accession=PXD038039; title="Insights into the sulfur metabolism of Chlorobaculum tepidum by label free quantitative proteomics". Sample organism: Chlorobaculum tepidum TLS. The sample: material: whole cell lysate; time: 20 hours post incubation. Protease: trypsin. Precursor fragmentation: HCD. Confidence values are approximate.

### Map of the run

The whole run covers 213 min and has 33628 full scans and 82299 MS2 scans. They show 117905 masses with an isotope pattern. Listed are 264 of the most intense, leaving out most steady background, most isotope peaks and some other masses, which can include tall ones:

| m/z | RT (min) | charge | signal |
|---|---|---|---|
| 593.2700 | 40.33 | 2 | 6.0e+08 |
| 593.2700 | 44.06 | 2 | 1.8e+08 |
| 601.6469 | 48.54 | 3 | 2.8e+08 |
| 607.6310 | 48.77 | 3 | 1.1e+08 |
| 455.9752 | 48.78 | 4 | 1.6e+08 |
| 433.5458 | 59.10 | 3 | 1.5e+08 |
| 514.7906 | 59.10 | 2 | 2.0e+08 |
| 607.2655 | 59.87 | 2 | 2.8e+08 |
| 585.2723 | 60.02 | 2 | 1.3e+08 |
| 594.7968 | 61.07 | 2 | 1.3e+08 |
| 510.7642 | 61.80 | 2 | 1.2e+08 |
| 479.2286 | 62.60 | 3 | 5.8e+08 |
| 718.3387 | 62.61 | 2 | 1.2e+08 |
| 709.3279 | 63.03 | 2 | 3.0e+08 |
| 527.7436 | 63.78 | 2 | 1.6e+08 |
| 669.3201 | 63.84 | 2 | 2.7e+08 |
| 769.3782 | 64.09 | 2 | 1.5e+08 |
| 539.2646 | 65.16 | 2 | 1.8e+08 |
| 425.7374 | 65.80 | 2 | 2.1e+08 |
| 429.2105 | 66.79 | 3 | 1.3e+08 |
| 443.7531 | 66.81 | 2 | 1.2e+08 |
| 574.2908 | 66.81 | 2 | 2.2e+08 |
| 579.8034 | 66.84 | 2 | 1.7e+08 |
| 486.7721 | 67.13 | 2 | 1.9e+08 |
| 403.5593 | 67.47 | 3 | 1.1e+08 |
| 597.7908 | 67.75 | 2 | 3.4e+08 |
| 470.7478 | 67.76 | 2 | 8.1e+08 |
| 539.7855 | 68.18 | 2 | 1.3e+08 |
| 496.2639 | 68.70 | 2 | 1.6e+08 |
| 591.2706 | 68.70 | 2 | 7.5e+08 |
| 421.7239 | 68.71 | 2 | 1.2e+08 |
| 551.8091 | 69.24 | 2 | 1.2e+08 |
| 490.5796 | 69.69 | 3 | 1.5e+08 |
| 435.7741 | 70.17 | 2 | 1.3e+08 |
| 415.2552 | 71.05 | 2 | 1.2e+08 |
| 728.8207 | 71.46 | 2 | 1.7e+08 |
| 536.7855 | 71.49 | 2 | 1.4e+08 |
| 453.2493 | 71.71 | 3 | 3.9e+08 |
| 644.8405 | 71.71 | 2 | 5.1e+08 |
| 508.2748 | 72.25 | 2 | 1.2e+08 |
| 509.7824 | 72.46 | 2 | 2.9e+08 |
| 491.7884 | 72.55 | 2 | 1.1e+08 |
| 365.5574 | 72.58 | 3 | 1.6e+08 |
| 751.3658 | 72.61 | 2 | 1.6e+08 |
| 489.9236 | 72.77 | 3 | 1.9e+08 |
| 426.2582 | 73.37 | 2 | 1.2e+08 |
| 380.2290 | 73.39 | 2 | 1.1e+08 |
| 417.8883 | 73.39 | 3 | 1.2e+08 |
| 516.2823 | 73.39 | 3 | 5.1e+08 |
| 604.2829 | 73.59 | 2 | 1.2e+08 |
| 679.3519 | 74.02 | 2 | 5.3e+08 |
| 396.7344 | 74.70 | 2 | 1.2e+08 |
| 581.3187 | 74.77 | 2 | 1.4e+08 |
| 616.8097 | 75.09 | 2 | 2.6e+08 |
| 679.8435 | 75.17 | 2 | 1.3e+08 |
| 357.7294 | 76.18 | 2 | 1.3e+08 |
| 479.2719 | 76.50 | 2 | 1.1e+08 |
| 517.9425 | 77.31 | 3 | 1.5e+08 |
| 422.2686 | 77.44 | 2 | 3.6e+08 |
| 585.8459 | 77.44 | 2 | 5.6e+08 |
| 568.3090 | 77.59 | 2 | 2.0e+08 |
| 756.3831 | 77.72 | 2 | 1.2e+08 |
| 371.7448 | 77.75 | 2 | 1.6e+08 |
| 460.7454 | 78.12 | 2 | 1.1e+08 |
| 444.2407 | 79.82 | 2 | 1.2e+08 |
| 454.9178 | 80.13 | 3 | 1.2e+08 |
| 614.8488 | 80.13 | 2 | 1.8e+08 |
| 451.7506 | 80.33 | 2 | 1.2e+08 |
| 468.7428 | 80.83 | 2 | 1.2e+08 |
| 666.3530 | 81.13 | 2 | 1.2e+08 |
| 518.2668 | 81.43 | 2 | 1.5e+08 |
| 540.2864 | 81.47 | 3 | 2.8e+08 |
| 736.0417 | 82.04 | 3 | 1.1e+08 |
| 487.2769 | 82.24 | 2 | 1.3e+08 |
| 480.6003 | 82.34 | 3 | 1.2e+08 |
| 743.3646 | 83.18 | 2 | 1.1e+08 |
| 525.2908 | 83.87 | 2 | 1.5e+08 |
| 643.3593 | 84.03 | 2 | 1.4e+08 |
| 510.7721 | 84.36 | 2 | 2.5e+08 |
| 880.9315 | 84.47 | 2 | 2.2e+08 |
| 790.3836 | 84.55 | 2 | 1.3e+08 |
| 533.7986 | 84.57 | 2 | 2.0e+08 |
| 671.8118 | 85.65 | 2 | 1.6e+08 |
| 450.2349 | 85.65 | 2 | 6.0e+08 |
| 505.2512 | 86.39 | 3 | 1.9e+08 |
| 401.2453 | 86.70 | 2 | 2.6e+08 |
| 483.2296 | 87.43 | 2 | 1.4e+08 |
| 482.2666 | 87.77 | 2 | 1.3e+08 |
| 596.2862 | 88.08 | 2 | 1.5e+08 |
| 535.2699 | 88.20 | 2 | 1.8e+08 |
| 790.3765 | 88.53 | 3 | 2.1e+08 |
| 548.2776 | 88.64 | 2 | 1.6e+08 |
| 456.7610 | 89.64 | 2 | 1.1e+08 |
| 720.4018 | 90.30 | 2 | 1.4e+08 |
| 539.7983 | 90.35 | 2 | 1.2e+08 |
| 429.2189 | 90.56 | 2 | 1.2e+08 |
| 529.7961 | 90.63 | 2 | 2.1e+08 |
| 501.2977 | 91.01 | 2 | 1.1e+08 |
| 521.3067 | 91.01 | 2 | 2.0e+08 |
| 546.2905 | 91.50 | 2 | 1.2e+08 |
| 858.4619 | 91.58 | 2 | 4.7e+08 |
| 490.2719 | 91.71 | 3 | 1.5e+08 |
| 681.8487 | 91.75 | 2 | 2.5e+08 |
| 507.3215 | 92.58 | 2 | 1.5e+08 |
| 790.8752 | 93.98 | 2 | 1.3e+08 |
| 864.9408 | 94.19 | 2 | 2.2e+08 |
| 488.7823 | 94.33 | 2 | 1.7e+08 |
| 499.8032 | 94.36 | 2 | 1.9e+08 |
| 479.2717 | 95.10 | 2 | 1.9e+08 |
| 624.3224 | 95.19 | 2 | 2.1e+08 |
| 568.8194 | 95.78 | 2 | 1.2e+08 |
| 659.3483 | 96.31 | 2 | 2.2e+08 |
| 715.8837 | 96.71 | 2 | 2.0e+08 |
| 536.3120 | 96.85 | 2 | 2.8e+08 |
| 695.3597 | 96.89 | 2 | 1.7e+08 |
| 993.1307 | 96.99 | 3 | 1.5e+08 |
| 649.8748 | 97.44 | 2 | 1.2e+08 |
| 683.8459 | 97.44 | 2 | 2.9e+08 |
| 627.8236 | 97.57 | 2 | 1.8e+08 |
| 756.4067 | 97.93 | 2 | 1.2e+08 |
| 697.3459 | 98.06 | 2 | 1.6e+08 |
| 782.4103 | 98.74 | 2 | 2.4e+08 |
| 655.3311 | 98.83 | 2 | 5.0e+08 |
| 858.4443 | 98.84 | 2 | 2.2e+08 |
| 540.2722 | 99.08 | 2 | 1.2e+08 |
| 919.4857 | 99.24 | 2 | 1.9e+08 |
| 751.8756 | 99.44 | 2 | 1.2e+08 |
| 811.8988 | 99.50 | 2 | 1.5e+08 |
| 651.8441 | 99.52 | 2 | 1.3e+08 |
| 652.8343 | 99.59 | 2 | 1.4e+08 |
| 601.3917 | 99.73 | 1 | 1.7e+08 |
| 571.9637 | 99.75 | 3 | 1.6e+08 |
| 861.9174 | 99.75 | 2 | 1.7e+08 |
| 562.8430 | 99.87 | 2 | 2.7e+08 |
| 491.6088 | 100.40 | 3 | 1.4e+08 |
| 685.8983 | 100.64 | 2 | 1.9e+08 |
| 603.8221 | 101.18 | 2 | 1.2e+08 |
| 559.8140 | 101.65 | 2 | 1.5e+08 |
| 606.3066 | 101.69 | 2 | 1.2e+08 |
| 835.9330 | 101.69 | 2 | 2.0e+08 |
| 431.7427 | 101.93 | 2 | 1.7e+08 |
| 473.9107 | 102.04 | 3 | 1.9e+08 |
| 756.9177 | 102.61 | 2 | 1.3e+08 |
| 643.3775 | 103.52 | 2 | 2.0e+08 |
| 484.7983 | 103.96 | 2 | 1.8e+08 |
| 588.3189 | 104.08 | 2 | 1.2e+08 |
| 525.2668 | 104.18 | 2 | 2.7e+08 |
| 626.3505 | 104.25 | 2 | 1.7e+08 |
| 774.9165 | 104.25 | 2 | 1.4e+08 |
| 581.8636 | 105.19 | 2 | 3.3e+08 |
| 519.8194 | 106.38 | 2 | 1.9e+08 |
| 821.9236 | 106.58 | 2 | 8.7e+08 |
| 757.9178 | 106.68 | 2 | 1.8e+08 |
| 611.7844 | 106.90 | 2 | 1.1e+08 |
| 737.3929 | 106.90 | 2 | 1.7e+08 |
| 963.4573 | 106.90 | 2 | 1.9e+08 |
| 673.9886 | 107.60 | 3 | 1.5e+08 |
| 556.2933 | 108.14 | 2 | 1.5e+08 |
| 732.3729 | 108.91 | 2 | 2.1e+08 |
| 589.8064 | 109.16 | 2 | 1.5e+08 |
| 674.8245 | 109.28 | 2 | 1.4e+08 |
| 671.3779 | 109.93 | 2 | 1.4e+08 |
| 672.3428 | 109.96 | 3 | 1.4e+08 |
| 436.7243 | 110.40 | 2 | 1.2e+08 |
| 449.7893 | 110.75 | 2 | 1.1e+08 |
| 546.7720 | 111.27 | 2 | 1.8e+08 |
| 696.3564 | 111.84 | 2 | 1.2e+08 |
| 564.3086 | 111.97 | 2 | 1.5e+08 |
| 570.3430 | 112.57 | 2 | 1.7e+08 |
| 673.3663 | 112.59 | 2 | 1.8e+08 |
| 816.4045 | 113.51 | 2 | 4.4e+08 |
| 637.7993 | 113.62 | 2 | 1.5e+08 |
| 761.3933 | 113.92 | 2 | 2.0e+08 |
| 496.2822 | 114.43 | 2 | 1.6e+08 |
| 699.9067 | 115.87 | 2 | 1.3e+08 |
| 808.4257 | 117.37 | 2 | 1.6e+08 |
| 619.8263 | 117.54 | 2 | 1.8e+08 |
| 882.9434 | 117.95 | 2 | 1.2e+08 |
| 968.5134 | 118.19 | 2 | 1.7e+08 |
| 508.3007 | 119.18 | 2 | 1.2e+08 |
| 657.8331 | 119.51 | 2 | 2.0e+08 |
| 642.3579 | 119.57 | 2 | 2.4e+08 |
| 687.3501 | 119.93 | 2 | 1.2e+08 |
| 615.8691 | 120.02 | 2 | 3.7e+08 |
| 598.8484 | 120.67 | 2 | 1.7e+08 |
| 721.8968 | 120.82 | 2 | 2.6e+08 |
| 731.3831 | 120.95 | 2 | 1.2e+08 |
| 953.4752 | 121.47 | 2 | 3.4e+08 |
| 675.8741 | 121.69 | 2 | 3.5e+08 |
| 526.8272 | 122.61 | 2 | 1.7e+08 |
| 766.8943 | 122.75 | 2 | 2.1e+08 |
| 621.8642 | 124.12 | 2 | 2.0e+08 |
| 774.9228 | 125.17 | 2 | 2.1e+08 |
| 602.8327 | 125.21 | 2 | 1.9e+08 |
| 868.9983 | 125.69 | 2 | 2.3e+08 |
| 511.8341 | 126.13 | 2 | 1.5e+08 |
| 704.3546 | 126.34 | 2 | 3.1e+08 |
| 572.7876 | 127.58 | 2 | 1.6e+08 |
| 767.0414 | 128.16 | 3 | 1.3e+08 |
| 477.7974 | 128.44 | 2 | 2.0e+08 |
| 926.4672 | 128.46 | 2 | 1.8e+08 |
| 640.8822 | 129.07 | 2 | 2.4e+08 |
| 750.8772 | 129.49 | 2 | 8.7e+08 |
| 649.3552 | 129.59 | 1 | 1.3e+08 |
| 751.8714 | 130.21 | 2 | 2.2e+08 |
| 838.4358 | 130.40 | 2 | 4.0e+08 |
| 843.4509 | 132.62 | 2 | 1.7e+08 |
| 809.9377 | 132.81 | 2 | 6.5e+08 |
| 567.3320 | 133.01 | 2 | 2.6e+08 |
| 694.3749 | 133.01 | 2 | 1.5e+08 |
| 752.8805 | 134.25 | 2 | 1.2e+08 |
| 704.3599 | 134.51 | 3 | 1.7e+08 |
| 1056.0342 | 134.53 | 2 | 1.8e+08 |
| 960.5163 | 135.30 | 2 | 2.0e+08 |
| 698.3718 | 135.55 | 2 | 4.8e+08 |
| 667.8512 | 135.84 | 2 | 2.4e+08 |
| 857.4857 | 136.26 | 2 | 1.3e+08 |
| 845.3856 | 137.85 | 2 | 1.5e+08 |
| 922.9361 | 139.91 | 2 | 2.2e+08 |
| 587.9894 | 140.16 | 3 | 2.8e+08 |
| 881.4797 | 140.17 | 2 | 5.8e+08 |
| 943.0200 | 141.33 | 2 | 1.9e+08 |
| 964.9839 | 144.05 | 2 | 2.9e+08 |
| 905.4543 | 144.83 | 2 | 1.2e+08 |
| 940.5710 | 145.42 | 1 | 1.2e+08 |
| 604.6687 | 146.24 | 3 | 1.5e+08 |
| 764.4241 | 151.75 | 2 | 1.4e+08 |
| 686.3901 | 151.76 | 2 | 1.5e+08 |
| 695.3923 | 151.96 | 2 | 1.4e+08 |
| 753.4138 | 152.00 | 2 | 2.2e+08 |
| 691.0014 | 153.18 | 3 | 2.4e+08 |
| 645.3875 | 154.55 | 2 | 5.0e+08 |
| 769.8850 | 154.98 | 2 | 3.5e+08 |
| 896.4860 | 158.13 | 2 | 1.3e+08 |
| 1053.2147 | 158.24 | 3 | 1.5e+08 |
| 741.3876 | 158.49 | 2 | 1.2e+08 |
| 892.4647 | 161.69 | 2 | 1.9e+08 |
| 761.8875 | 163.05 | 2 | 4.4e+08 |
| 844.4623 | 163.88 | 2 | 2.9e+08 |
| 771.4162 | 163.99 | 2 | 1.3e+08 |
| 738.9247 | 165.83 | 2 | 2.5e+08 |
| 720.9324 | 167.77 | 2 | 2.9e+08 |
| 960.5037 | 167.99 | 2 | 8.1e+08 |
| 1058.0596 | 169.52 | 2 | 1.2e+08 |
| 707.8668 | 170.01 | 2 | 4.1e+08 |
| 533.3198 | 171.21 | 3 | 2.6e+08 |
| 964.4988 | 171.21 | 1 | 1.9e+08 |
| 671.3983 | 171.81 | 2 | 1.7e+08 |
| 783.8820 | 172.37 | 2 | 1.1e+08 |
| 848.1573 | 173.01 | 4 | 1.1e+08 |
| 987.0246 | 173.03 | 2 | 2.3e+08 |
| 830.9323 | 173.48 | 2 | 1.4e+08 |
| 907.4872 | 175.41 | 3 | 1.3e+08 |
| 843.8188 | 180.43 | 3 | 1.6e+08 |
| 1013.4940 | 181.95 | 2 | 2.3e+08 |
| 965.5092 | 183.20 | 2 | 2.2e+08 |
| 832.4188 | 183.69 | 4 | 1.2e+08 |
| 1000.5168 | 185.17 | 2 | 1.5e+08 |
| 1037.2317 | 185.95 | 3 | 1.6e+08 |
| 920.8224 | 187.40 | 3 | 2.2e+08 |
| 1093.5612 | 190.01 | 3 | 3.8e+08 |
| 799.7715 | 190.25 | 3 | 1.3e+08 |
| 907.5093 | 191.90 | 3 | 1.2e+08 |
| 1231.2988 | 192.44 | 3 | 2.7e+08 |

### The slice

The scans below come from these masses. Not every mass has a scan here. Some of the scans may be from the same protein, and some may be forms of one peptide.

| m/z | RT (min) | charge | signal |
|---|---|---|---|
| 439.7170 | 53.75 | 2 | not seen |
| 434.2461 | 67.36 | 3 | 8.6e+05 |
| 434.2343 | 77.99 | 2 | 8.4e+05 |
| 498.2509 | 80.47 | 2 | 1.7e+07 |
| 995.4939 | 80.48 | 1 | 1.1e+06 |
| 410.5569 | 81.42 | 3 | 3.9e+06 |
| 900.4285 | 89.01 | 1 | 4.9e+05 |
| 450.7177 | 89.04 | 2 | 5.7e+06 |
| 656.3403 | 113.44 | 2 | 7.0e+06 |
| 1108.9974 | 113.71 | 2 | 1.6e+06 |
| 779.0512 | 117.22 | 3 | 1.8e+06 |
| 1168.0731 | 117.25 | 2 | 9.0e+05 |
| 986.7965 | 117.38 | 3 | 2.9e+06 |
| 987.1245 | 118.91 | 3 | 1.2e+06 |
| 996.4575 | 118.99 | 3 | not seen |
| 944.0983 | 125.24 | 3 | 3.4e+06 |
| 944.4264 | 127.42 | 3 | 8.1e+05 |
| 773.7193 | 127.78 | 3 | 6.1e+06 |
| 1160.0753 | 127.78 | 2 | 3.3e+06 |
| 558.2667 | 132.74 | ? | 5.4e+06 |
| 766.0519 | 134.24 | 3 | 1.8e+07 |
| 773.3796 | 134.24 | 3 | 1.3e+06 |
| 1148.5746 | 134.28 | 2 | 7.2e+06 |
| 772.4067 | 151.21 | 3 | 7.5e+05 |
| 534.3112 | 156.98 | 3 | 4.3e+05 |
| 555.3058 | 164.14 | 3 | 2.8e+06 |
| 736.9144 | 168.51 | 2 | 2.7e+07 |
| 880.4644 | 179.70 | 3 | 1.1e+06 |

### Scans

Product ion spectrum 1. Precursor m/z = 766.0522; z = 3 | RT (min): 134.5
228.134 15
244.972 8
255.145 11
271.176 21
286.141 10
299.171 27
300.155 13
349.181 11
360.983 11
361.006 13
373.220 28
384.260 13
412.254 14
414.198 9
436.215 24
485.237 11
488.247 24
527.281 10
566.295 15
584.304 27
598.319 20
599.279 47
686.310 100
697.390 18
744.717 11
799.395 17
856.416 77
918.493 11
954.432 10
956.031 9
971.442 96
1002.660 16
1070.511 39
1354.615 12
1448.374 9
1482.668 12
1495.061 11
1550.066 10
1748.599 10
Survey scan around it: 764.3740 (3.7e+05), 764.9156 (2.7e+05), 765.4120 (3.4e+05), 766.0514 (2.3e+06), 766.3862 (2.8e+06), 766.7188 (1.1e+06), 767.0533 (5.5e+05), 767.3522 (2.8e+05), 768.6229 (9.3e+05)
Peptide candidates:
- LGGAIDAVVGAGSGTVDGLSYSSSR (confidence 99%)
From: DUF541 domain-containing protein (CT1867, Q8KBC2)
Peak identities: 228.134 -> b3; 271.176 -> a4; 286.141 -> int DAV; 299.171 -> b4; 300.155 -> int AID; 349.181 -> y3; 384.260 -> a5; 412.254 -> b5; 436.215 -> y4; 527.281 -> b6; 598.319 -> b7; 599.279 -> y5; 686.310 -> y6; 697.390 -> b8; 799.395 -> y7; 856.416 -> y8; 971.442 -> y9; 1070.511 -> y10; 1354.615 -> y14-H2O; 1482.668 -> y16-H2O

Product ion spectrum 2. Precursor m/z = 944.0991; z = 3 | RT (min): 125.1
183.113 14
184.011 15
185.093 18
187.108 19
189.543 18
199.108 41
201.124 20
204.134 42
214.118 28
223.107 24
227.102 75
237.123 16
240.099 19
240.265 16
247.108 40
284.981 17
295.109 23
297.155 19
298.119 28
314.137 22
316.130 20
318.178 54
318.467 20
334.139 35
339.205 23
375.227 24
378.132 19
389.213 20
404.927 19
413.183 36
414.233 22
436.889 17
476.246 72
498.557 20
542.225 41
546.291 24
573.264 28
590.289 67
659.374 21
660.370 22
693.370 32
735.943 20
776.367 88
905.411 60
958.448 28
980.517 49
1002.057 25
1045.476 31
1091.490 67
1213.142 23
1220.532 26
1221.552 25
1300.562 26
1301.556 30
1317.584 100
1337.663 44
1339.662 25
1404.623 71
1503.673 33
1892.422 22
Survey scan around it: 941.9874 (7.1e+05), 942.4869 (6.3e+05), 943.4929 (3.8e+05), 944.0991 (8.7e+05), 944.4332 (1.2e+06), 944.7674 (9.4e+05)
Peptide candidates:
- VGISSADASSTSYTVSPEWEWNSANGK (confidence 90%)
From: DUF541 domain-containing protein (CT1867, Q8KBC2)
Peak identities: 183.113 -> int IS-H2O; 185.093 -> int SP; 187.108 -> y2-NH3; 199.108 -> int PE-CO; 201.124 -> int IS; 204.134 -> y2; 227.102 -> int PE; 298.119 -> int EW-H2O; 314.137 -> int SPE; 316.130 -> int EW; 318.178 -> y3; 339.205 -> b4-H2O; 389.213 -> y4; 413.183 -> int PEW; 476.246 -> y5; 542.225 -> int PEWE; 573.264 -> y6-NH3; 590.289 -> y6; 776.367 -> y7; 905.411 -> y8; 958.448 -> b11-H2O; 1045.476 -> b12-H2O; 1091.490 -> y9; 1220.532 -> y10; 1300.562 -> y11-NH3; 1301.556 -> y11-NH3 isotope; 1317.584 -> y11; 1404.623 -> y12; 1503.673 -> y13

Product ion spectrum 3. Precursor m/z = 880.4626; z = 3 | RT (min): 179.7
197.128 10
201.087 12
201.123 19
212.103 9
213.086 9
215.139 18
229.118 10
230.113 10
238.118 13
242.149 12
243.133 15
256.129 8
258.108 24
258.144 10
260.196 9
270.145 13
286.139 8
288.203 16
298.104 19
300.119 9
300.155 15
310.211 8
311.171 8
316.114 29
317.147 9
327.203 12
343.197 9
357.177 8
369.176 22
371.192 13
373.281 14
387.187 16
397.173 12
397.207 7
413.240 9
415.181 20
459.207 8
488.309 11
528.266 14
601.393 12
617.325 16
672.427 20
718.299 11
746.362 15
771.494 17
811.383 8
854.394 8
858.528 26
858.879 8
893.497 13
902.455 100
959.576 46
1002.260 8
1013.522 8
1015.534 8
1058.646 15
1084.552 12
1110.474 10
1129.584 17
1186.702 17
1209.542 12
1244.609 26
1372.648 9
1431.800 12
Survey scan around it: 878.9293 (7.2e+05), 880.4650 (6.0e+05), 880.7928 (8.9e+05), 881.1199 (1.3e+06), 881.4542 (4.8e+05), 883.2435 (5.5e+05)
Peptide candidates:
- EADVIYYPGTVSASGAVTSVALDILK (confidence 99%)
From: Precorrin-2 C20-methyltransferase (cbiL, Q8KFD9)
Peak identities: 201.087 -> b2; 238.118 -> int PGT-H2O; 256.129 -> int PGT; 258.144 -> int GTV; 260.196 -> y2; 286.139 -> int ADV; 298.104 -> b3-H2O; 300.155 -> int ALD; 316.114 -> b3; 373.281 -> y3; 387.187 -> a4; 397.173 -> b4-H2O; 413.240 -> int ALDI; 415.181 -> b4; 488.309 -> y4; 528.266 -> b5; 601.393 -> y5; 672.427 -> y6; 771.494 -> y7; 854.394 -> b7; 858.528 -> y8; 893.497 -> y19^2+; 959.576 -> y9; 1058.646 -> y10; 1186.702 -> y12; 1431.800 -> y15
Likely interfering peptide: AGEIITDELAAAIQDNIGVEEAEIR, charge 3, m/z 880.78; its peaks: 258.108 -> b3; 288.203 -> y2; 371.192 -> b4; 617.325 -> y5; 746.362 -> y6; 902.455 -> y8; 1015.534 -> y9; 1084.552 -> b11; 1129.584 -> y10; 1244.609 -> y11

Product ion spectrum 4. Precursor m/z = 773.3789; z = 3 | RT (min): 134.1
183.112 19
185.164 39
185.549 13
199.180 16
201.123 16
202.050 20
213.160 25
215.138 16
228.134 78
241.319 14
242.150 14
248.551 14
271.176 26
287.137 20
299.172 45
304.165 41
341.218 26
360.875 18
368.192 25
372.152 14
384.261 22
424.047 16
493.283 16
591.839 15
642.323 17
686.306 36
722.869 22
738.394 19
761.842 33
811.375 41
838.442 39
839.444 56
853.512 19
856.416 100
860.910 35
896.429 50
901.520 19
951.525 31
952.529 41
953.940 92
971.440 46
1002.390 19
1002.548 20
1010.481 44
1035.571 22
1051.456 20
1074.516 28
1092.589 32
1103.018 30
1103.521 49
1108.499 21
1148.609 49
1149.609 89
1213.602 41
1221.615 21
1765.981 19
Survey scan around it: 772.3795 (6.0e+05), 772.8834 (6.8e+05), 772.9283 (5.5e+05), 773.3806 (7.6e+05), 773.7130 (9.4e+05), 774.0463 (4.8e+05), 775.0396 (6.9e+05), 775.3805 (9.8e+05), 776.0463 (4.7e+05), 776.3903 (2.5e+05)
Peptide candidates:
- LGGAIDAVVGAGSGTVDGLSYSSSR + a sodium ion in place of a proton (+21.982 Da) (site open) (confidence 40%)
From: DUF541 domain-containing protein (CT1867, Q8KBC2), if the peptide is right
Peak identities: 228.134 -> b3; 242.150 -> int GAI; 271.176 -> a4; 299.172 -> b4; 686.306 -> y6; 761.842 -> y16^2+; 811.375 -> y17^2+; 856.416 -> y8; 860.910 -> y18^2+; 896.429 -> y19^2+; 953.940 -> y20^2+; 1010.481 -> y21^2+; 1074.516 -> y23^2+; 1103.018 -> y24^2+; 1103.521 -> y24^2+ isotope

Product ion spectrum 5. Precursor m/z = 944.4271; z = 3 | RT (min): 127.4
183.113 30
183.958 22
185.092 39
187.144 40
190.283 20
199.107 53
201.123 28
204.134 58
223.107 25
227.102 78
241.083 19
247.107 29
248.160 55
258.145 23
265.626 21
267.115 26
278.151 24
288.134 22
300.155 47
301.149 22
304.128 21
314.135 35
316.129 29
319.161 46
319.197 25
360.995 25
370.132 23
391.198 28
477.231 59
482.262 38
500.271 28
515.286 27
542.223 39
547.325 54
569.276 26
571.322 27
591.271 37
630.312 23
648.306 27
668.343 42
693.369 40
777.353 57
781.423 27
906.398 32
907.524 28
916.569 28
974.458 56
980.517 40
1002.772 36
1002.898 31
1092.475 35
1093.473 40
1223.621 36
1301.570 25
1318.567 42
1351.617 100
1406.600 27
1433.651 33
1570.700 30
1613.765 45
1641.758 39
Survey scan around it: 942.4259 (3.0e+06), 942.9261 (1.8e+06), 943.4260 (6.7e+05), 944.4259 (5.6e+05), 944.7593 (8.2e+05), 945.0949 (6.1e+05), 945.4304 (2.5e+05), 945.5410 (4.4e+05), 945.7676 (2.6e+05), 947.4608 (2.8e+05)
Relative to scan 2, this peptide measures about 0.98 Da heavier. The peaks in common include that scan's y2. Moved by the same mass: that scan's y3 to 319.161, y5 to 477.231, y6 to 591.271, y7 to 777.353, y8 to 906.398.
Peptide candidates:
- VGISSADASSTSYTVSPEWEWNSAN[+0.9840]GK (confidence 90%)
From: DUF541 domain-containing protein (CT1867, Q8KBC2)
Peak identities: 204.134 -> y2; 301.149 -> y3-H2O; 319.161 -> y3; 477.231 -> y5; 515.286 -> b6; 591.271 -> y6; 630.312 -> b7; 777.353 -> y7; 906.398 -> y8; 1092.475 -> y9; 1093.473 -> y9 isotope; 1318.567 -> y11

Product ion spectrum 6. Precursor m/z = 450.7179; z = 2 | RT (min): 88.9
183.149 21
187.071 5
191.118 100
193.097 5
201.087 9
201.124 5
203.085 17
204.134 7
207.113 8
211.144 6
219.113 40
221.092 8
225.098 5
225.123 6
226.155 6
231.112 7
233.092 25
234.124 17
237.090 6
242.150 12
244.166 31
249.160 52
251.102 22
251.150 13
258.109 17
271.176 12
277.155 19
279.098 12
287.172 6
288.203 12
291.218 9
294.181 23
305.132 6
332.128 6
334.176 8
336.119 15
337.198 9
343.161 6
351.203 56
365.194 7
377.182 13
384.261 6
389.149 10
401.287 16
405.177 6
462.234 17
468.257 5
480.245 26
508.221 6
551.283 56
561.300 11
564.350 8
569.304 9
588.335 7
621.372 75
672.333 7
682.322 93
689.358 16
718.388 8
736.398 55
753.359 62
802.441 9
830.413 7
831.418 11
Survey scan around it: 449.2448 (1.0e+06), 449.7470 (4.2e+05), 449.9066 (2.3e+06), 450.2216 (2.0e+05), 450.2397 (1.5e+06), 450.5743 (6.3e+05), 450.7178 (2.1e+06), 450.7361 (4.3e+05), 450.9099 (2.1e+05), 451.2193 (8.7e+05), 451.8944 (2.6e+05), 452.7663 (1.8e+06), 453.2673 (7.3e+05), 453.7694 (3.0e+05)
Peptide candidates:
- FAMAEGFK (confidence 99%)
From: DUF541 domain-containing protein (CT1867, Q8KBC2)
Peak identities: 187.071 -> int EG; 191.118 -> a2; 201.087 -> int AE; 203.085 -> int AM; 219.113 -> b2; 258.109 -> int AEG; 277.155 -> y2-NH3; 294.181 -> y2; 332.128 -> int MAE; 334.176 -> y3-NH3; 351.203 -> y3; 377.182 -> y7^2+; 389.149 -> int MAEG; 405.177 -> int AEGF; 462.234 -> y4-H2O; 480.245 -> y4; 551.283 -> y5; 682.322 -> y6; 753.359 -> y7
Likely interfering peptide: YDGYLLR, charge 2, m/z 450.23; its peaks: 279.098 -> b2; 288.203 -> y2; 336.119 -> b3; 401.287 -> y3; 564.350 -> y4; 621.372 -> y5; 736.398 -> y6

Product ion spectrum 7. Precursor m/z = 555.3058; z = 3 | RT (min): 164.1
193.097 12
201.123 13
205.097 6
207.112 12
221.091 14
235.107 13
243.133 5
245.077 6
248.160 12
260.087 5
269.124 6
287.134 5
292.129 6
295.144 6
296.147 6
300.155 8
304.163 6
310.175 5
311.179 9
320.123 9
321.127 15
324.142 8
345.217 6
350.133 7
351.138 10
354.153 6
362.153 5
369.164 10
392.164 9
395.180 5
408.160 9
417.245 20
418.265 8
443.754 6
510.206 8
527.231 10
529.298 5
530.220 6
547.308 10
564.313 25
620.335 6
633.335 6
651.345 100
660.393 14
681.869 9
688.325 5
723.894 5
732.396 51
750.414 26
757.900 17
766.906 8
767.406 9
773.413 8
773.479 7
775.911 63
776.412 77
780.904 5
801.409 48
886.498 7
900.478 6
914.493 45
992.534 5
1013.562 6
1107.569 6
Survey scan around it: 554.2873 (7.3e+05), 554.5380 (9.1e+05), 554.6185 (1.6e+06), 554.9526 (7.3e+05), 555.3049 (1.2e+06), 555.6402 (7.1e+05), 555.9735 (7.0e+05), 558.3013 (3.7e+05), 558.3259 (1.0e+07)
Peptide candidates:
- LSTVRDELVSFLER (confidence 99%)
From: Precorrin-2 C20-methyltransferase (cbiL, Q8KFD9)
Peak identities: 201.123 -> b2; 207.112 -> int SF-CO; 235.107 -> int SF; 243.133 -> int EL; 245.077 -> int DE; 287.134 -> y2-NH3; 304.163 -> y2; 417.245 -> y3; 564.313 -> y4; 633.335 -> y5-H2O; 651.345 -> y5; 681.869 -> y11^2+; 732.396 -> y12^2+; 750.414 -> y6; 766.906 -> y13-H2O^2+; 767.406 -> y13-H2O^2+ isotope; 773.413 -> a7; 775.911 -> y13^2+; 776.412 -> y13^2+ isotope; 801.409 -> b7; 886.498 -> a8; 914.493 -> b8; 992.534 -> y8; 1013.562 -> b9; 1107.569 -> y9

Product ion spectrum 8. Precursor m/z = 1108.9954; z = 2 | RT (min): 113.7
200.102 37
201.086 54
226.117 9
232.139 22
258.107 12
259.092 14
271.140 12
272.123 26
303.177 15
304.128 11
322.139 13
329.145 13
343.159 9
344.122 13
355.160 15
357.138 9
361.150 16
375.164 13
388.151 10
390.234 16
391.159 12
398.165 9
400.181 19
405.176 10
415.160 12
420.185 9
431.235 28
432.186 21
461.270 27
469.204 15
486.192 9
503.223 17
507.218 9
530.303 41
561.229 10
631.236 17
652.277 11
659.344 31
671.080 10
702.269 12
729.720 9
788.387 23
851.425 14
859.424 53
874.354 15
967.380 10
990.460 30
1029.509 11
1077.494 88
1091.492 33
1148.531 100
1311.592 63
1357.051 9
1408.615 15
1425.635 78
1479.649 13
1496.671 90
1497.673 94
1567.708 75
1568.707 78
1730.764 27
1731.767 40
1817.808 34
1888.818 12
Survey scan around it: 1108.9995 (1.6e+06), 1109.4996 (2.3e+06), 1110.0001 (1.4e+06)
Peptide candidates:
- GAAEASYAANYASMAEEVQAGR (confidence 99%)
From: Precorrin-2 C20-methyltransferase (cbiL, Q8KFD9)
Peak identities: 200.102 -> b3; 201.086 -> int AE; 232.139 -> y2; 259.092 -> int EE; 272.123 -> int AAE; 303.177 -> y3; 304.128 -> int ASY-H2O; 322.139 -> int ASY; 329.145 -> b4; 343.159 -> int AAEA; 361.150 -> int ASMA; 400.181 -> b5; 420.185 -> int YAAN; 431.235 -> y4; 469.204 -> b6-H2O; 530.303 -> y5; 659.344 -> y6; 788.387 -> y7; 859.424 -> y8; 990.460 -> y9; 1077.494 -> y10; 1148.531 -> y11; 1311.592 -> y12; 1408.615 -> y13-NH3; 1425.635 -> y13; 1479.649 -> y14-NH3; 1496.671 -> y14; 1497.673 -> y14 isotope; 1567.708 -> y15; 1568.707 -> y15 isotope; 1730.764 -> y16; 1731.767 -> y16 isotope; 1817.808 -> y17

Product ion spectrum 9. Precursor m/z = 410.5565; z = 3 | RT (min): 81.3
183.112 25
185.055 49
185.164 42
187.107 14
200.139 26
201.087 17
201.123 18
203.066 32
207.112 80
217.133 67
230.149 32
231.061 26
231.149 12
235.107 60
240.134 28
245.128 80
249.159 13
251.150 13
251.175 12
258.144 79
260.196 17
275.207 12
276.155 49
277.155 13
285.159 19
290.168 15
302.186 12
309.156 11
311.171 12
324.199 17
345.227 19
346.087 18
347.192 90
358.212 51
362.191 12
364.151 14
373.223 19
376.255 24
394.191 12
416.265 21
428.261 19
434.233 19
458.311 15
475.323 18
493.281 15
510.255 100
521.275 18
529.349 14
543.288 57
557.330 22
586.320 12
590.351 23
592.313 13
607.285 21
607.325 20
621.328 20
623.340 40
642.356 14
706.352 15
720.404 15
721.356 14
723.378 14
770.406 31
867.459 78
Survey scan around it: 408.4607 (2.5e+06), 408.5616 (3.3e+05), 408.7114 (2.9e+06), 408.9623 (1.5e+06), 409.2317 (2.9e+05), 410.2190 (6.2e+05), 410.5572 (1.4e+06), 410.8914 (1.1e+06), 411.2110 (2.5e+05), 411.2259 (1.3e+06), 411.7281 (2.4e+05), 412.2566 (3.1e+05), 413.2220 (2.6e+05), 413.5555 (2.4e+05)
Peptide candidates:
- YAKPFLYAEK (confidence 99%)
From: Precorrin-2 C20-methyltransferase (cbiL, Q8KFD9)
Peak identities: 207.112 -> a2; 235.107 -> b2; 258.144 -> y2-H2O; 276.155 -> y2; 347.192 -> y3; 358.212 -> int PFL; 364.151 -> int YAE; 373.223 -> int KPF; 434.233 -> y7^2+; 510.255 -> y4; 521.275 -> int PFLY; 592.313 -> int PFLYA; 607.325 -> b5; 623.340 -> y5; 720.404 -> b6; 721.356 -> int PFLYAE; 770.406 -> y6; 867.459 -> y7

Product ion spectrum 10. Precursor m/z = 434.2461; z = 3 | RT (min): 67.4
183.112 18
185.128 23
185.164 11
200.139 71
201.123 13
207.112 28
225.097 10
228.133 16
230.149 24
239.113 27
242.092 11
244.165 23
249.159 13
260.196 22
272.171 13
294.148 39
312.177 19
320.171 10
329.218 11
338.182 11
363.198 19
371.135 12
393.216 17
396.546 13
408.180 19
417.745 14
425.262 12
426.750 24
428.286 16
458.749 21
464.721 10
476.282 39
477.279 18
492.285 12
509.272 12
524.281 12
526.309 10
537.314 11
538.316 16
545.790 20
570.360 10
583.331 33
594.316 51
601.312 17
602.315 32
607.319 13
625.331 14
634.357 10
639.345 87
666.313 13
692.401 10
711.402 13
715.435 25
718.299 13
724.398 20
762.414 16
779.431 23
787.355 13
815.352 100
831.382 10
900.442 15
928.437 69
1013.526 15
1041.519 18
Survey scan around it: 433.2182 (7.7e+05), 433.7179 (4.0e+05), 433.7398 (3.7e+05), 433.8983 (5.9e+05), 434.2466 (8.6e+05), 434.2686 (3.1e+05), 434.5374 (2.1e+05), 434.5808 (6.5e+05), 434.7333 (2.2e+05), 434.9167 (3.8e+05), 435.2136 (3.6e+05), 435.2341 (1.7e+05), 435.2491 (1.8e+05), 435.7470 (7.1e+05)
Peptide candidates:
- ALVTHSTVVVM[+15.9949]K (confidence 90%)
From: Precorrin-2 C20-methyltransferase (cbiL, Q8KFD9)
Peak identities: 185.128 -> b2; 230.149 -> y2-CH4SO; 294.148 -> y2; 329.218 -> y3-CH4SO; 393.216 -> y3; 426.750 -> y8-CH4SO^2+; 428.286 -> y4-CH4SO; 458.749 -> y8^2+; 492.285 -> y4; 509.272 -> y9^2+; 692.401 -> y6; 715.435 -> y7-CH4SO; 779.431 -> y7

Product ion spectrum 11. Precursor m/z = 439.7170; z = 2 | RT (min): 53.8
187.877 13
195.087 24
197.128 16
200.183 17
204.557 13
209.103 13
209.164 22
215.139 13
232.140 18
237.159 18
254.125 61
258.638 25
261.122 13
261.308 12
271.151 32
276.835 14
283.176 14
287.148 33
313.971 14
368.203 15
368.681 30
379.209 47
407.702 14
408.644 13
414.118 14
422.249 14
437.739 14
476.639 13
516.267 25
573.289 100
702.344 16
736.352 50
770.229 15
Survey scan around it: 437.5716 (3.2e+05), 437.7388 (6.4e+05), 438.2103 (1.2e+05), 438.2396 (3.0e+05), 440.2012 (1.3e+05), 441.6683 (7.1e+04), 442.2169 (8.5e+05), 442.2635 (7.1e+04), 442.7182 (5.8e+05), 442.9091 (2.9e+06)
Peptide candidates: unidentified

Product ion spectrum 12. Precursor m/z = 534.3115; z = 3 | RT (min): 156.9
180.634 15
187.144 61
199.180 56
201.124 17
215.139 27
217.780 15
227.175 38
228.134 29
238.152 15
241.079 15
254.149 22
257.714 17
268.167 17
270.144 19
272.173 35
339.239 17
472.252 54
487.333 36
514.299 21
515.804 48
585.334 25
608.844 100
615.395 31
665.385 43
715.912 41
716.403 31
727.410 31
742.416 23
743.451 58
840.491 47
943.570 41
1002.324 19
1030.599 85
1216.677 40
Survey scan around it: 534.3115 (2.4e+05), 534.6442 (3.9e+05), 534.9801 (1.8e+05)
Peptide candidates:
- VATLWSSLQQALRK (confidence 99%)
From: DUF541 domain-containing protein (CT1867, Q8KBC2)
Peak identities: 187.144 -> int TL-CO; 201.124 -> int SL; 215.139 -> int TL; 254.149 -> b3-H2O; 472.252 -> int ATLW; 487.333 -> y4; 515.804 -> y9^2+; 608.844 -> y10^2+; 615.395 -> y5; 665.385 -> y11^2+; 715.912 -> y12^2+; 742.416 -> y13-H2O^2+; 743.451 -> y6; 943.570 -> y8; 1030.599 -> y9; 1216.677 -> y10

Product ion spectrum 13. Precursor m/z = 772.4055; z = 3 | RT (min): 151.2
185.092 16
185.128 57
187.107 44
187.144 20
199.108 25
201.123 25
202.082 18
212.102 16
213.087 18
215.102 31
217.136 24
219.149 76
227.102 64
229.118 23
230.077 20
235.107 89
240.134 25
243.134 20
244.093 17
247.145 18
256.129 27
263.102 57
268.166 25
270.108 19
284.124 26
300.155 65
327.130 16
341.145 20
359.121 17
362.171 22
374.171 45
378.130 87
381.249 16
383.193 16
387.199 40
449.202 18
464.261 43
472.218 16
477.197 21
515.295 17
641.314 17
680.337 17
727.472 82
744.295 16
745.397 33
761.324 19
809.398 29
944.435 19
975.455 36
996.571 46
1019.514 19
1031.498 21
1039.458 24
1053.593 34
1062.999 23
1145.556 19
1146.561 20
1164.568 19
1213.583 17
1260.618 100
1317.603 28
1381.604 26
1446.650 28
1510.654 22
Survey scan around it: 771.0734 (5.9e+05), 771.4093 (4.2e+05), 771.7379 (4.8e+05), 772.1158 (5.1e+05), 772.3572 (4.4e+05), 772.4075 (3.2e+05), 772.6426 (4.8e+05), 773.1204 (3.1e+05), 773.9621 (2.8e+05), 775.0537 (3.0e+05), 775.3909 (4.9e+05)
Peptide candidates:
- M[+15.9949]N[+0.9840]NQGSIISVSLGPGDPGLITVK selected as M+1 (confidence 25%)
- M[+15.9949]NN[+0.9840]QGSIISVSLGPGDPGLITVK selected as M+1 (confidence 15%)
- M[+15.9949]NNQGSIISVSLGPGDPGLITVK selected as M+2 (confidence 15%)
- M[+15.9949]NNQ[+0.9840]GSIISVSLGPGDPGLITVK selected as M+1 (confidence 5%)
From: Precorrin-2 C20-methyltransferase (cbiL, Q8KFD9), if the peptide is right
Peak identities (top candidate): 727.472 -> y7; 744.295 -> b7-H2O; 996.571 -> y10; 1053.593 -> y11

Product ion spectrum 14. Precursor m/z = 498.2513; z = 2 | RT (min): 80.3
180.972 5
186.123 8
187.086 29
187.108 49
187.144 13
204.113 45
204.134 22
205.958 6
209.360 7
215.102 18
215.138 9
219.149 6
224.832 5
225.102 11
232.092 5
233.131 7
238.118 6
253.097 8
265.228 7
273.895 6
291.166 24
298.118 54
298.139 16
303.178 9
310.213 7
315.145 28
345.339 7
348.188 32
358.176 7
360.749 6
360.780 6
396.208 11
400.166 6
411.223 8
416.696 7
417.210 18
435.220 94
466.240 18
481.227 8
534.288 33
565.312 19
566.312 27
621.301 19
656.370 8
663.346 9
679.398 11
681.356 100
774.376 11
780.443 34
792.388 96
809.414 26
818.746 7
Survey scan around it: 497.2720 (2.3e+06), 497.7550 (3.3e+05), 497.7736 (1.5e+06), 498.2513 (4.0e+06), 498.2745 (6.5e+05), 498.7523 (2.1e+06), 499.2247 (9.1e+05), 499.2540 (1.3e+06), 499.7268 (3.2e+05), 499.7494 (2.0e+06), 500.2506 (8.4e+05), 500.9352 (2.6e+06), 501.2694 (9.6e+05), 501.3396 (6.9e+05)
Peptide candidates:
- WQFVSGSGK (confidence 99%)
From: DUF541 domain-containing protein (CT1867, Q8KBC2)
Peak identities: 186.123 -> y2-H2O; 187.108 -> y2-NH3; 204.134 -> y2; 232.092 -> int SGS; 291.166 -> y3; 298.118 -> b2-NH3; 315.145 -> b2; 348.188 -> y4; 396.208 -> y8-H2O^2+; 417.210 -> y5-H2O; 435.220 -> y5; 534.288 -> y6; 663.346 -> y7-H2O; 681.356 -> y7; 792.388 -> y8-NH3; 809.414 -> y8

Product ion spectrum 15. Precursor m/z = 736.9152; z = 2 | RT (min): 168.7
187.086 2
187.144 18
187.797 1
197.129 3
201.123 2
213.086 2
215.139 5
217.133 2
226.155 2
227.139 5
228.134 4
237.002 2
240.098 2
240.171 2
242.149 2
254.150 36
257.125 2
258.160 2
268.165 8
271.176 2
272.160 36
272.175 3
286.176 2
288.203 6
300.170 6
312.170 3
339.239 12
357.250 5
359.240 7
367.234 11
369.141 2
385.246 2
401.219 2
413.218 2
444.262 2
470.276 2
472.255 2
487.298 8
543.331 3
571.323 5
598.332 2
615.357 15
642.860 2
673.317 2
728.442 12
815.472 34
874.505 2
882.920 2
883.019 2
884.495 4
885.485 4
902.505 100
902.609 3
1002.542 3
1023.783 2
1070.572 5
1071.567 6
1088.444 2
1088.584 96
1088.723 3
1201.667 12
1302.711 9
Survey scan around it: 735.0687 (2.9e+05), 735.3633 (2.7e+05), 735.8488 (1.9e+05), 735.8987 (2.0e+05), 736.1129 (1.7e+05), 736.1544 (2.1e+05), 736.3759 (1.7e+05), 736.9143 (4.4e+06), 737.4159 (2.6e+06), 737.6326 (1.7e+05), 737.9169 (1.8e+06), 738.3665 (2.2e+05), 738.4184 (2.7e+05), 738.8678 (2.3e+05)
Relative to scan 12, the neutral mass is about 128.10 Da lighter. Shifted by that mass: scan 12's y4 to 359.240 (y3 here), y5 to 487.298 (y4 here), y6 to 615.357 (y5 here), y8 to 815.472 (y7 here), y9 to 902.505 (y8 here).
Peptide candidates:
- VATLWSSLQQALR (confidence 99%)
From: DUF541 domain-containing protein (CT1867, Q8KBC2)
Peak identities: 187.144 -> int TL-CO; 197.129 -> int TL-H2O; 201.123 -> int SL; 215.139 -> int TL; 242.149 -> int LQ; 254.150 -> b3-H2O; 257.125 -> int QQ; 268.165 -> int ATL-H2O; 271.176 -> y2-NH3; 272.160 -> b3; 272.175 -> int LW-CO; 286.176 -> int ATL; 288.203 -> y2; 300.170 -> int LW; 357.250 -> a4; 359.240 -> y3; 367.234 -> b4-H2O; 385.246 -> b4; 401.219 -> int TLW; 470.276 -> y4-NH3; 472.255 -> int ATLW; 487.298 -> y4; 543.331 -> a5; 571.323 -> b5; 598.332 -> y5-NH3; 615.357 -> y5; 642.860 -> y11-H2O^2+; 728.442 -> y6; 815.472 -> y7; 884.495 -> y8-H2O; 885.485 -> y8-NH3; 902.505 -> y8; 1070.572 -> y9-H2O; 1071.567 -> y9-NH3; 1088.584 -> y9; 1201.667 -> y10; 1302.711 -> y11

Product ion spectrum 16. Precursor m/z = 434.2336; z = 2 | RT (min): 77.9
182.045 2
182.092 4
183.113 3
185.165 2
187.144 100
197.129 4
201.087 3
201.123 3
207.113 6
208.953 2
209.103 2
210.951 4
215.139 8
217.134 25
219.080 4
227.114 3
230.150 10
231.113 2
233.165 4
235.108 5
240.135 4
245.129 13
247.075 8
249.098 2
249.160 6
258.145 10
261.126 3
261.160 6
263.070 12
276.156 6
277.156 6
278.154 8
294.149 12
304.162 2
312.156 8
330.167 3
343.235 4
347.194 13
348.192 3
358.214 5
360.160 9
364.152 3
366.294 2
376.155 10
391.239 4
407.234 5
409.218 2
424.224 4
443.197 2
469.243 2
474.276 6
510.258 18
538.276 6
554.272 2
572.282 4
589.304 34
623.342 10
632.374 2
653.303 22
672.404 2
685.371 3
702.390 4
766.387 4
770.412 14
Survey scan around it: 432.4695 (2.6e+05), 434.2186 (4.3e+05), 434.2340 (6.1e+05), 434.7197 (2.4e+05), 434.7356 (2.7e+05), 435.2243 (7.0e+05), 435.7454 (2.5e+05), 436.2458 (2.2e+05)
Against scan 9, this peptide measures about 362.20 Da lighter. The peaks in common include scan 9's y2, y3, y4, y5 and y6. Moved by the same mass: that scan's b5 to 245.129 (b2 here), b6 to 358.214 (b3 here).
Peptide candidates:
- PFLYAEK (confidence 98%)
From: Precorrin-2 C20-methyltransferase (cbiL, Q8KFD9)
Peak identities: 217.134 -> a2; 245.129 -> b2; 258.145 -> y2-H2O; 276.156 -> y2; 330.167 -> y3-NH3; 347.194 -> y3; 348.192 -> int LYA; 358.214 -> b3; 364.152 -> int YAE; 424.224 -> int FLY; 510.258 -> y4; 623.342 -> y5; 770.412 -> y6

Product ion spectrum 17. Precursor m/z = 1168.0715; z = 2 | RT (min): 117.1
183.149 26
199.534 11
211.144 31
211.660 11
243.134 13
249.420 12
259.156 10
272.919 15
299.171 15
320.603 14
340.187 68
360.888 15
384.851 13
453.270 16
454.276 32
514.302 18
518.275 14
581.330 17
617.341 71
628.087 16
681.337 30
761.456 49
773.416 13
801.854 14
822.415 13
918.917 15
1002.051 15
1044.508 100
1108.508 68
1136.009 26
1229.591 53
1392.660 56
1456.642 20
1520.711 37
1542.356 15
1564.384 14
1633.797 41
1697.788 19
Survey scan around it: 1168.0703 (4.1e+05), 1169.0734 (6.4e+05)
Peptide candidates:
- LGQPLELQYGQPQSDYPVM[+15.9949]R (confidence 90%)
From: DUF541 domain-containing protein (CT1867, Q8KBC2)
Peak identities: 299.171 -> b3; 454.276 -> y4-CH4SO; 518.275 -> y4; 617.341 -> y5-CH4SO; 681.337 -> y5; 1044.508 -> y9-CH4SO; 1108.508 -> y9; 1229.591 -> y11-CH4SO; 1392.660 -> y12-CH4SO; 1456.642 -> y12; 1520.711 -> y13-CH4SO; 1633.797 -> y14-CH4SO; 1697.788 -> y14

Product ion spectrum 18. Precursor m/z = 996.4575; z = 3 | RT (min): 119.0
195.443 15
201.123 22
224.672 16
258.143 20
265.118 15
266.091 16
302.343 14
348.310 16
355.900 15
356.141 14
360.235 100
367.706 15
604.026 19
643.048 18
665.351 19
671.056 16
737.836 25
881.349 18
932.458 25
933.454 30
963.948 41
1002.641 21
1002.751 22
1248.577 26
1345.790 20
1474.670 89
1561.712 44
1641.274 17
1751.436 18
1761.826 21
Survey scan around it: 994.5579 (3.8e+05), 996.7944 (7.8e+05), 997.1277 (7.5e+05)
Against scan 5, this peptide measures about 156.09 Da heavier. Shifted by that mass: scan 5's y7 to 933.454 (y8 here), y9 to 1248.577 (y10 here), y11 to 1474.670 (y12 here).
Peptide candidates:
- VGISSADASSTSYTVSPEWEWNSAN[+0.9840]GKR (confidence 60%)
From: DUF541 domain-containing protein (CT1867, Q8KBC2), if the peptide is right
Peak identities: 201.123 -> int IS; 258.143 -> int GIS; 265.118 -> int YT; 360.235 -> y3; 737.836 -> y12^2+; 933.454 -> y8; 1248.577 -> y10; 1474.670 -> y12; 1561.712 -> y13; 1761.826 -> y15

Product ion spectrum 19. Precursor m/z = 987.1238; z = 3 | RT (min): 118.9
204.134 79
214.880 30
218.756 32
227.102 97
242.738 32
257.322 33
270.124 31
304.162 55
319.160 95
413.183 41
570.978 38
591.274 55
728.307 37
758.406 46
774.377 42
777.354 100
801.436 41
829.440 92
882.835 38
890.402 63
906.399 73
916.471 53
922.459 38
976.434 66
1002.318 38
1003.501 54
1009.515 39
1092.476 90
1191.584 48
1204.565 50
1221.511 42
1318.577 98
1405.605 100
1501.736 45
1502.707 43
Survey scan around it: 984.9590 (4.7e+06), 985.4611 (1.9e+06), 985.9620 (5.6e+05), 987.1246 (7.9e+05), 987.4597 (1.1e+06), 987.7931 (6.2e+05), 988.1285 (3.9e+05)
Relative to scan 5, this peptide measures about 128.09 Da heavier. The peaks in common include scan 5's y2, y3, y6, y7, y8, y9 and y11. Shifted by that mass: that scan's b7 to 758.406 (b8 here).
Peptide candidates:
- KVGISSADASSTSYTVSPEWEWNSAN[+0.9840]GK (confidence 98%)
From: DUF541 domain-containing protein (CT1867, Q8KBC2)
Peak identities: 204.134 -> y2; 227.102 -> int PE; 319.160 -> y3; 413.183 -> int PEW; 591.274 -> y6; 728.307 -> int PEWEW; 758.406 -> b8; 777.354 -> y7; 829.440 -> b9; 906.399 -> y8; 916.471 -> b10; 1003.501 -> b11; 1092.476 -> y9; 1191.584 -> b13; 1221.511 -> y10; 1318.577 -> y11; 1405.605 -> y12

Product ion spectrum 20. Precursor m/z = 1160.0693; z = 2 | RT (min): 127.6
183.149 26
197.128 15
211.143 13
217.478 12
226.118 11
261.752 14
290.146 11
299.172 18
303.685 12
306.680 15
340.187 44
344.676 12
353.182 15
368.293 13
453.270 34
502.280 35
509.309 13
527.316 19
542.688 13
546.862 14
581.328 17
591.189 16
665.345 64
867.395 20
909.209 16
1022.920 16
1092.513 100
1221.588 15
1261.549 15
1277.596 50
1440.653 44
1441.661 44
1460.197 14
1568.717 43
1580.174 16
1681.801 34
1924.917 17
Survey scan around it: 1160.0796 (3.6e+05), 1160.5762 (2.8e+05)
Against scan 17, this peptide measures about 16.00 Da lighter. Recurring here: scan 17's b3. Shifted by that mass: scan 17's y4 to 502.280, y5 to 665.345, y9 to 1092.513, y12 to 1440.653, y14 to 1681.801.
Peptide candidates:
- LGQPLELQYGQPQSDYPVMR (confidence 90%)
From: DUF541 domain-containing protein (CT1867, Q8KBC2)
Peak identities: 183.149 -> int PL-CO; 197.128 -> int PV; 211.143 -> int PL; 226.118 -> int QP; 299.172 -> b3; 340.187 -> int PLE; 453.270 -> int PLEL; 502.280 -> y4; 509.309 -> b5; 581.328 -> int PLELQ; 665.345 -> y5; 867.395 -> y7; 1092.513 -> y9; 1277.596 -> y11; 1440.653 -> y12; 1441.661 -> y12 isotope; 1568.717 -> y13; 1681.801 -> y14

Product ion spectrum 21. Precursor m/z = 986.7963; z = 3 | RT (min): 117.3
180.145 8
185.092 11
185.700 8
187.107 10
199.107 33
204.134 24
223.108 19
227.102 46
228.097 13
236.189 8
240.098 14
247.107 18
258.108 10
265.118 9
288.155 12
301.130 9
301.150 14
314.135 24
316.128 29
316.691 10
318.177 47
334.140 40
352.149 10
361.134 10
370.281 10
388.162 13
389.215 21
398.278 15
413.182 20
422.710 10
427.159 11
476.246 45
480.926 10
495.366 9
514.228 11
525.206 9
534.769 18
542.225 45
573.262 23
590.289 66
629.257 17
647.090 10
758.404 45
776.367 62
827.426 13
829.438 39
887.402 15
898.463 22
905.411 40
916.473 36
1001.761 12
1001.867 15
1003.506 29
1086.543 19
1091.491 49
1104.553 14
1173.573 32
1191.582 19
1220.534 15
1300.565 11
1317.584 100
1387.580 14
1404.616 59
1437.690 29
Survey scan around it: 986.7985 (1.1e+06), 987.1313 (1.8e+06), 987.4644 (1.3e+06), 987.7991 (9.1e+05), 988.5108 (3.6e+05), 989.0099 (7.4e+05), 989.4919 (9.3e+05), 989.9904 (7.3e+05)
Relative to scan 19, the neutral mass is about 0.98 Da lighter. The peaks in common include scan 19's b8, b9, b10, b11, b13 and y2. Shifted by that mass: scan 19's y3 to 318.177, y6 to 590.289, y7 to 776.367, y8 to 905.411, y9 to 1091.491.
Peptide candidates:
- KVGISSADASSTSYTVSPEWEWNSANGK (confidence 99%)
From: DUF541 domain-containing protein (CT1867, Q8KBC2)
Peak identities: 185.092 -> int SP; 187.107 -> y2-NH3; 199.107 -> int PE-CO; 204.134 -> y2; 227.102 -> int PE; 247.107 -> int YT-H2O; 258.108 -> int ADA; 265.118 -> int YT; 288.155 -> int ISS; 301.130 -> int WN; 301.150 -> y3-NH3; 314.135 -> int SPE; 316.128 -> int EW; 318.177 -> y3; 334.140 -> int TSY-H2O; 352.149 -> int TSY; 361.134 -> int SSAD; 370.281 -> a4; 388.162 -> int WNS; 389.215 -> y4; 398.278 -> b4; 413.182 -> int PEW; 476.246 -> y5; 542.225 -> int PEWE; 573.262 -> y6-NH3; 590.289 -> y6; 758.404 -> b8; 776.367 -> y7; 829.438 -> b9; 887.402 -> y8-H2O; 898.463 -> b10-H2O; 905.411 -> y8; 916.473 -> b10; 1003.506 -> b11; 1086.543 -> b12-H2O; 1091.491 -> y9; 1104.553 -> b12; 1173.573 -> b13-H2O; 1191.582 -> b13; 1220.534 -> y10; 1300.565 -> y11-NH3; 1317.584 -> y11; 1387.580 -> y12-NH3; 1404.616 -> y12; 1437.690 -> b15-H2O

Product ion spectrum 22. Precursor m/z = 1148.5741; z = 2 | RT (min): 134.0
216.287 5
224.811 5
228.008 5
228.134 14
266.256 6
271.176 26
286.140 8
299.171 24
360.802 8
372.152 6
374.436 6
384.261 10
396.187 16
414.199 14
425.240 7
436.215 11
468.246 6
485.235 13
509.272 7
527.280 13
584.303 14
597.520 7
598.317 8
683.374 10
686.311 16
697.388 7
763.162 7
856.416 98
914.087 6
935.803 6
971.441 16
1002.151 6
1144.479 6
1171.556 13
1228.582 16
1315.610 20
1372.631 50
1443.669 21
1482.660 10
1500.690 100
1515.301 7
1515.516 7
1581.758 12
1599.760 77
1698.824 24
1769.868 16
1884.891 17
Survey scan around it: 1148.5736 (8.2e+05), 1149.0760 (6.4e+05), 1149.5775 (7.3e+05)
Same neutral mass as scan 1, at another charge. Recurring here: scan 1's b4, b6, b7, b8, y4, y6, y8 and y9.
Peptide candidates:
- LGGAIDAVVGAGSGTVDGLSYSSSR (confidence 99%)
From: DUF541 domain-containing protein (CT1867, Q8KBC2)
Peak identities: 228.134 -> b3; 271.176 -> a4; 286.140 -> int DAV; 299.171 -> b4; 436.215 -> y4; 509.272 -> b6-H2O; 527.280 -> b6; 598.317 -> b7; 686.311 -> y6; 697.388 -> b8; 856.416 -> y8; 971.441 -> y9; 1171.556 -> y11; 1228.582 -> y12; 1315.610 -> y13; 1372.631 -> y14; 1443.669 -> y15; 1500.690 -> y16; 1581.758 -> y17-H2O; 1599.760 -> y17; 1698.824 -> y18; 1769.868 -> y19; 1884.891 -> y20

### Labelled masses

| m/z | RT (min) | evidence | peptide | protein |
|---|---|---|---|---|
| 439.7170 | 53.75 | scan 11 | unassigned | - |
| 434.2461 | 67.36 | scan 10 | ALVTHSTVVVM[+15.9949]K | cbiL |
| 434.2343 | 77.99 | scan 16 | PFLYAEK | cbiL |
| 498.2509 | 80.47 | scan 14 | WQFVSGSGK | DUF541 domain-containing protein (Q8KBC2) |
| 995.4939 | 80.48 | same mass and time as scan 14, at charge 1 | WQFVSGSGK | DUF541 domain-containing protein (Q8KBC2) |
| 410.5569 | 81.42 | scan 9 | YAKPFLYAEK | cbiL |
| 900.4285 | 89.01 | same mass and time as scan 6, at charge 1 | FAMAEGFK | DUF541 domain-containing protein (Q8KBC2) |
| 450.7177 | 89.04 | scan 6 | FAMAEGFK | DUF541 domain-containing protein (Q8KBC2) |
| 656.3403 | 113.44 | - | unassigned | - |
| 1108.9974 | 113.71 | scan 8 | GAAEASYAANYASMAEEVQAGR | cbiL |
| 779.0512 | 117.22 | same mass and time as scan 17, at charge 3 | LGQPLELQYGQPQSDYPVM[+15.9949]R | DUF541 domain-containing protein (Q8KBC2) |
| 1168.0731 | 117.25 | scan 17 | LGQPLELQYGQPQSDYPVM[+15.9949]R | DUF541 domain-containing protein (Q8KBC2) |
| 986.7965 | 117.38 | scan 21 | KVGISSADASSTSYTVSPEWEWNSANGK | DUF541 domain-containing protein (Q8KBC2) |
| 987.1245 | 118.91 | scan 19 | KVGISSADASSTSYTVSPEWEWNSAN[+0.9840]GK | DUF541 domain-containing protein (Q8KBC2) |
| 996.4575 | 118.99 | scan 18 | VGISSADASSTSYTVSPEWEWNSAN[+0.9840]GKR (uncertain) | DUF541 domain-containing protein (Q8KBC2), if the peptide is right |
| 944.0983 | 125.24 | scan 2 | VGISSADASSTSYTVSPEWEWNSANGK | DUF541 domain-containing protein (Q8KBC2) |
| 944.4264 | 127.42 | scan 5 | VGISSADASSTSYTVSPEWEWNSAN[+0.9840]GK | DUF541 domain-containing protein (Q8KBC2) |
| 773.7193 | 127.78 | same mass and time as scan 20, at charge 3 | LGQPLELQYGQPQSDYPVMR | DUF541 domain-containing protein (Q8KBC2) |
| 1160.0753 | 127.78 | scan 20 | LGQPLELQYGQPQSDYPVMR | DUF541 domain-containing protein (Q8KBC2) |
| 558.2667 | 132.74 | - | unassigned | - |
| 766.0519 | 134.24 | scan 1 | LGGAIDAVVGAGSGTVDGLSYSSSR | DUF541 domain-containing protein (Q8KBC2) |
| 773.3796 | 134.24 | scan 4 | LGGAIDAVVGAGSGTVDGLSYSSSR with a sodium ion in place of a proton (+21.982 Da) (unlocalised) (only a guess) | DUF541 domain-containing protein (Q8KBC2), if the peptide is right |
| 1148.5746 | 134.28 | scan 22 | LGGAIDAVVGAGSGTVDGLSYSSSR | DUF541 domain-containing protein (Q8KBC2) |
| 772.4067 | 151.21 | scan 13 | M[+15.9949]N[+0.9840]NQGSIISVSLGPGDPGLITVK selected as M+1 (only a guess) | cbiL, if the peptide is right |
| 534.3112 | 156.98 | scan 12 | VATLWSSLQQALRK | DUF541 domain-containing protein (Q8KBC2) |
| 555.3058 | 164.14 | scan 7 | LSTVRDELVSFLER | cbiL |
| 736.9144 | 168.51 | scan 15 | VATLWSSLQQALR | DUF541 domain-containing protein (Q8KBC2) |
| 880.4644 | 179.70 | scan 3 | EADVIYYPGTVSASGAVTSVALDILK | cbiL |

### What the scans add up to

- Scans 1, 2, 5, 6, 12, 14, 15, 17, 19, 20, 21 and 22: 8 peptides of DUF541 domain-containing protein (CT1867, Q8KBC2). These scans cover residues 57-97, 119-143, 174-201 and 224-232 of its 232 residues. Scans 4 and 18 may belong here too.
- Scans 3, 7, 8, 9, 10 and 16: 6 peptides of Precorrin-2 C20-methyltransferase (cbiL, Q8KFD9). These scans cover residues 30-55, 76-97 and 169-204 of its 246 residues. Scan 13 may belong here too.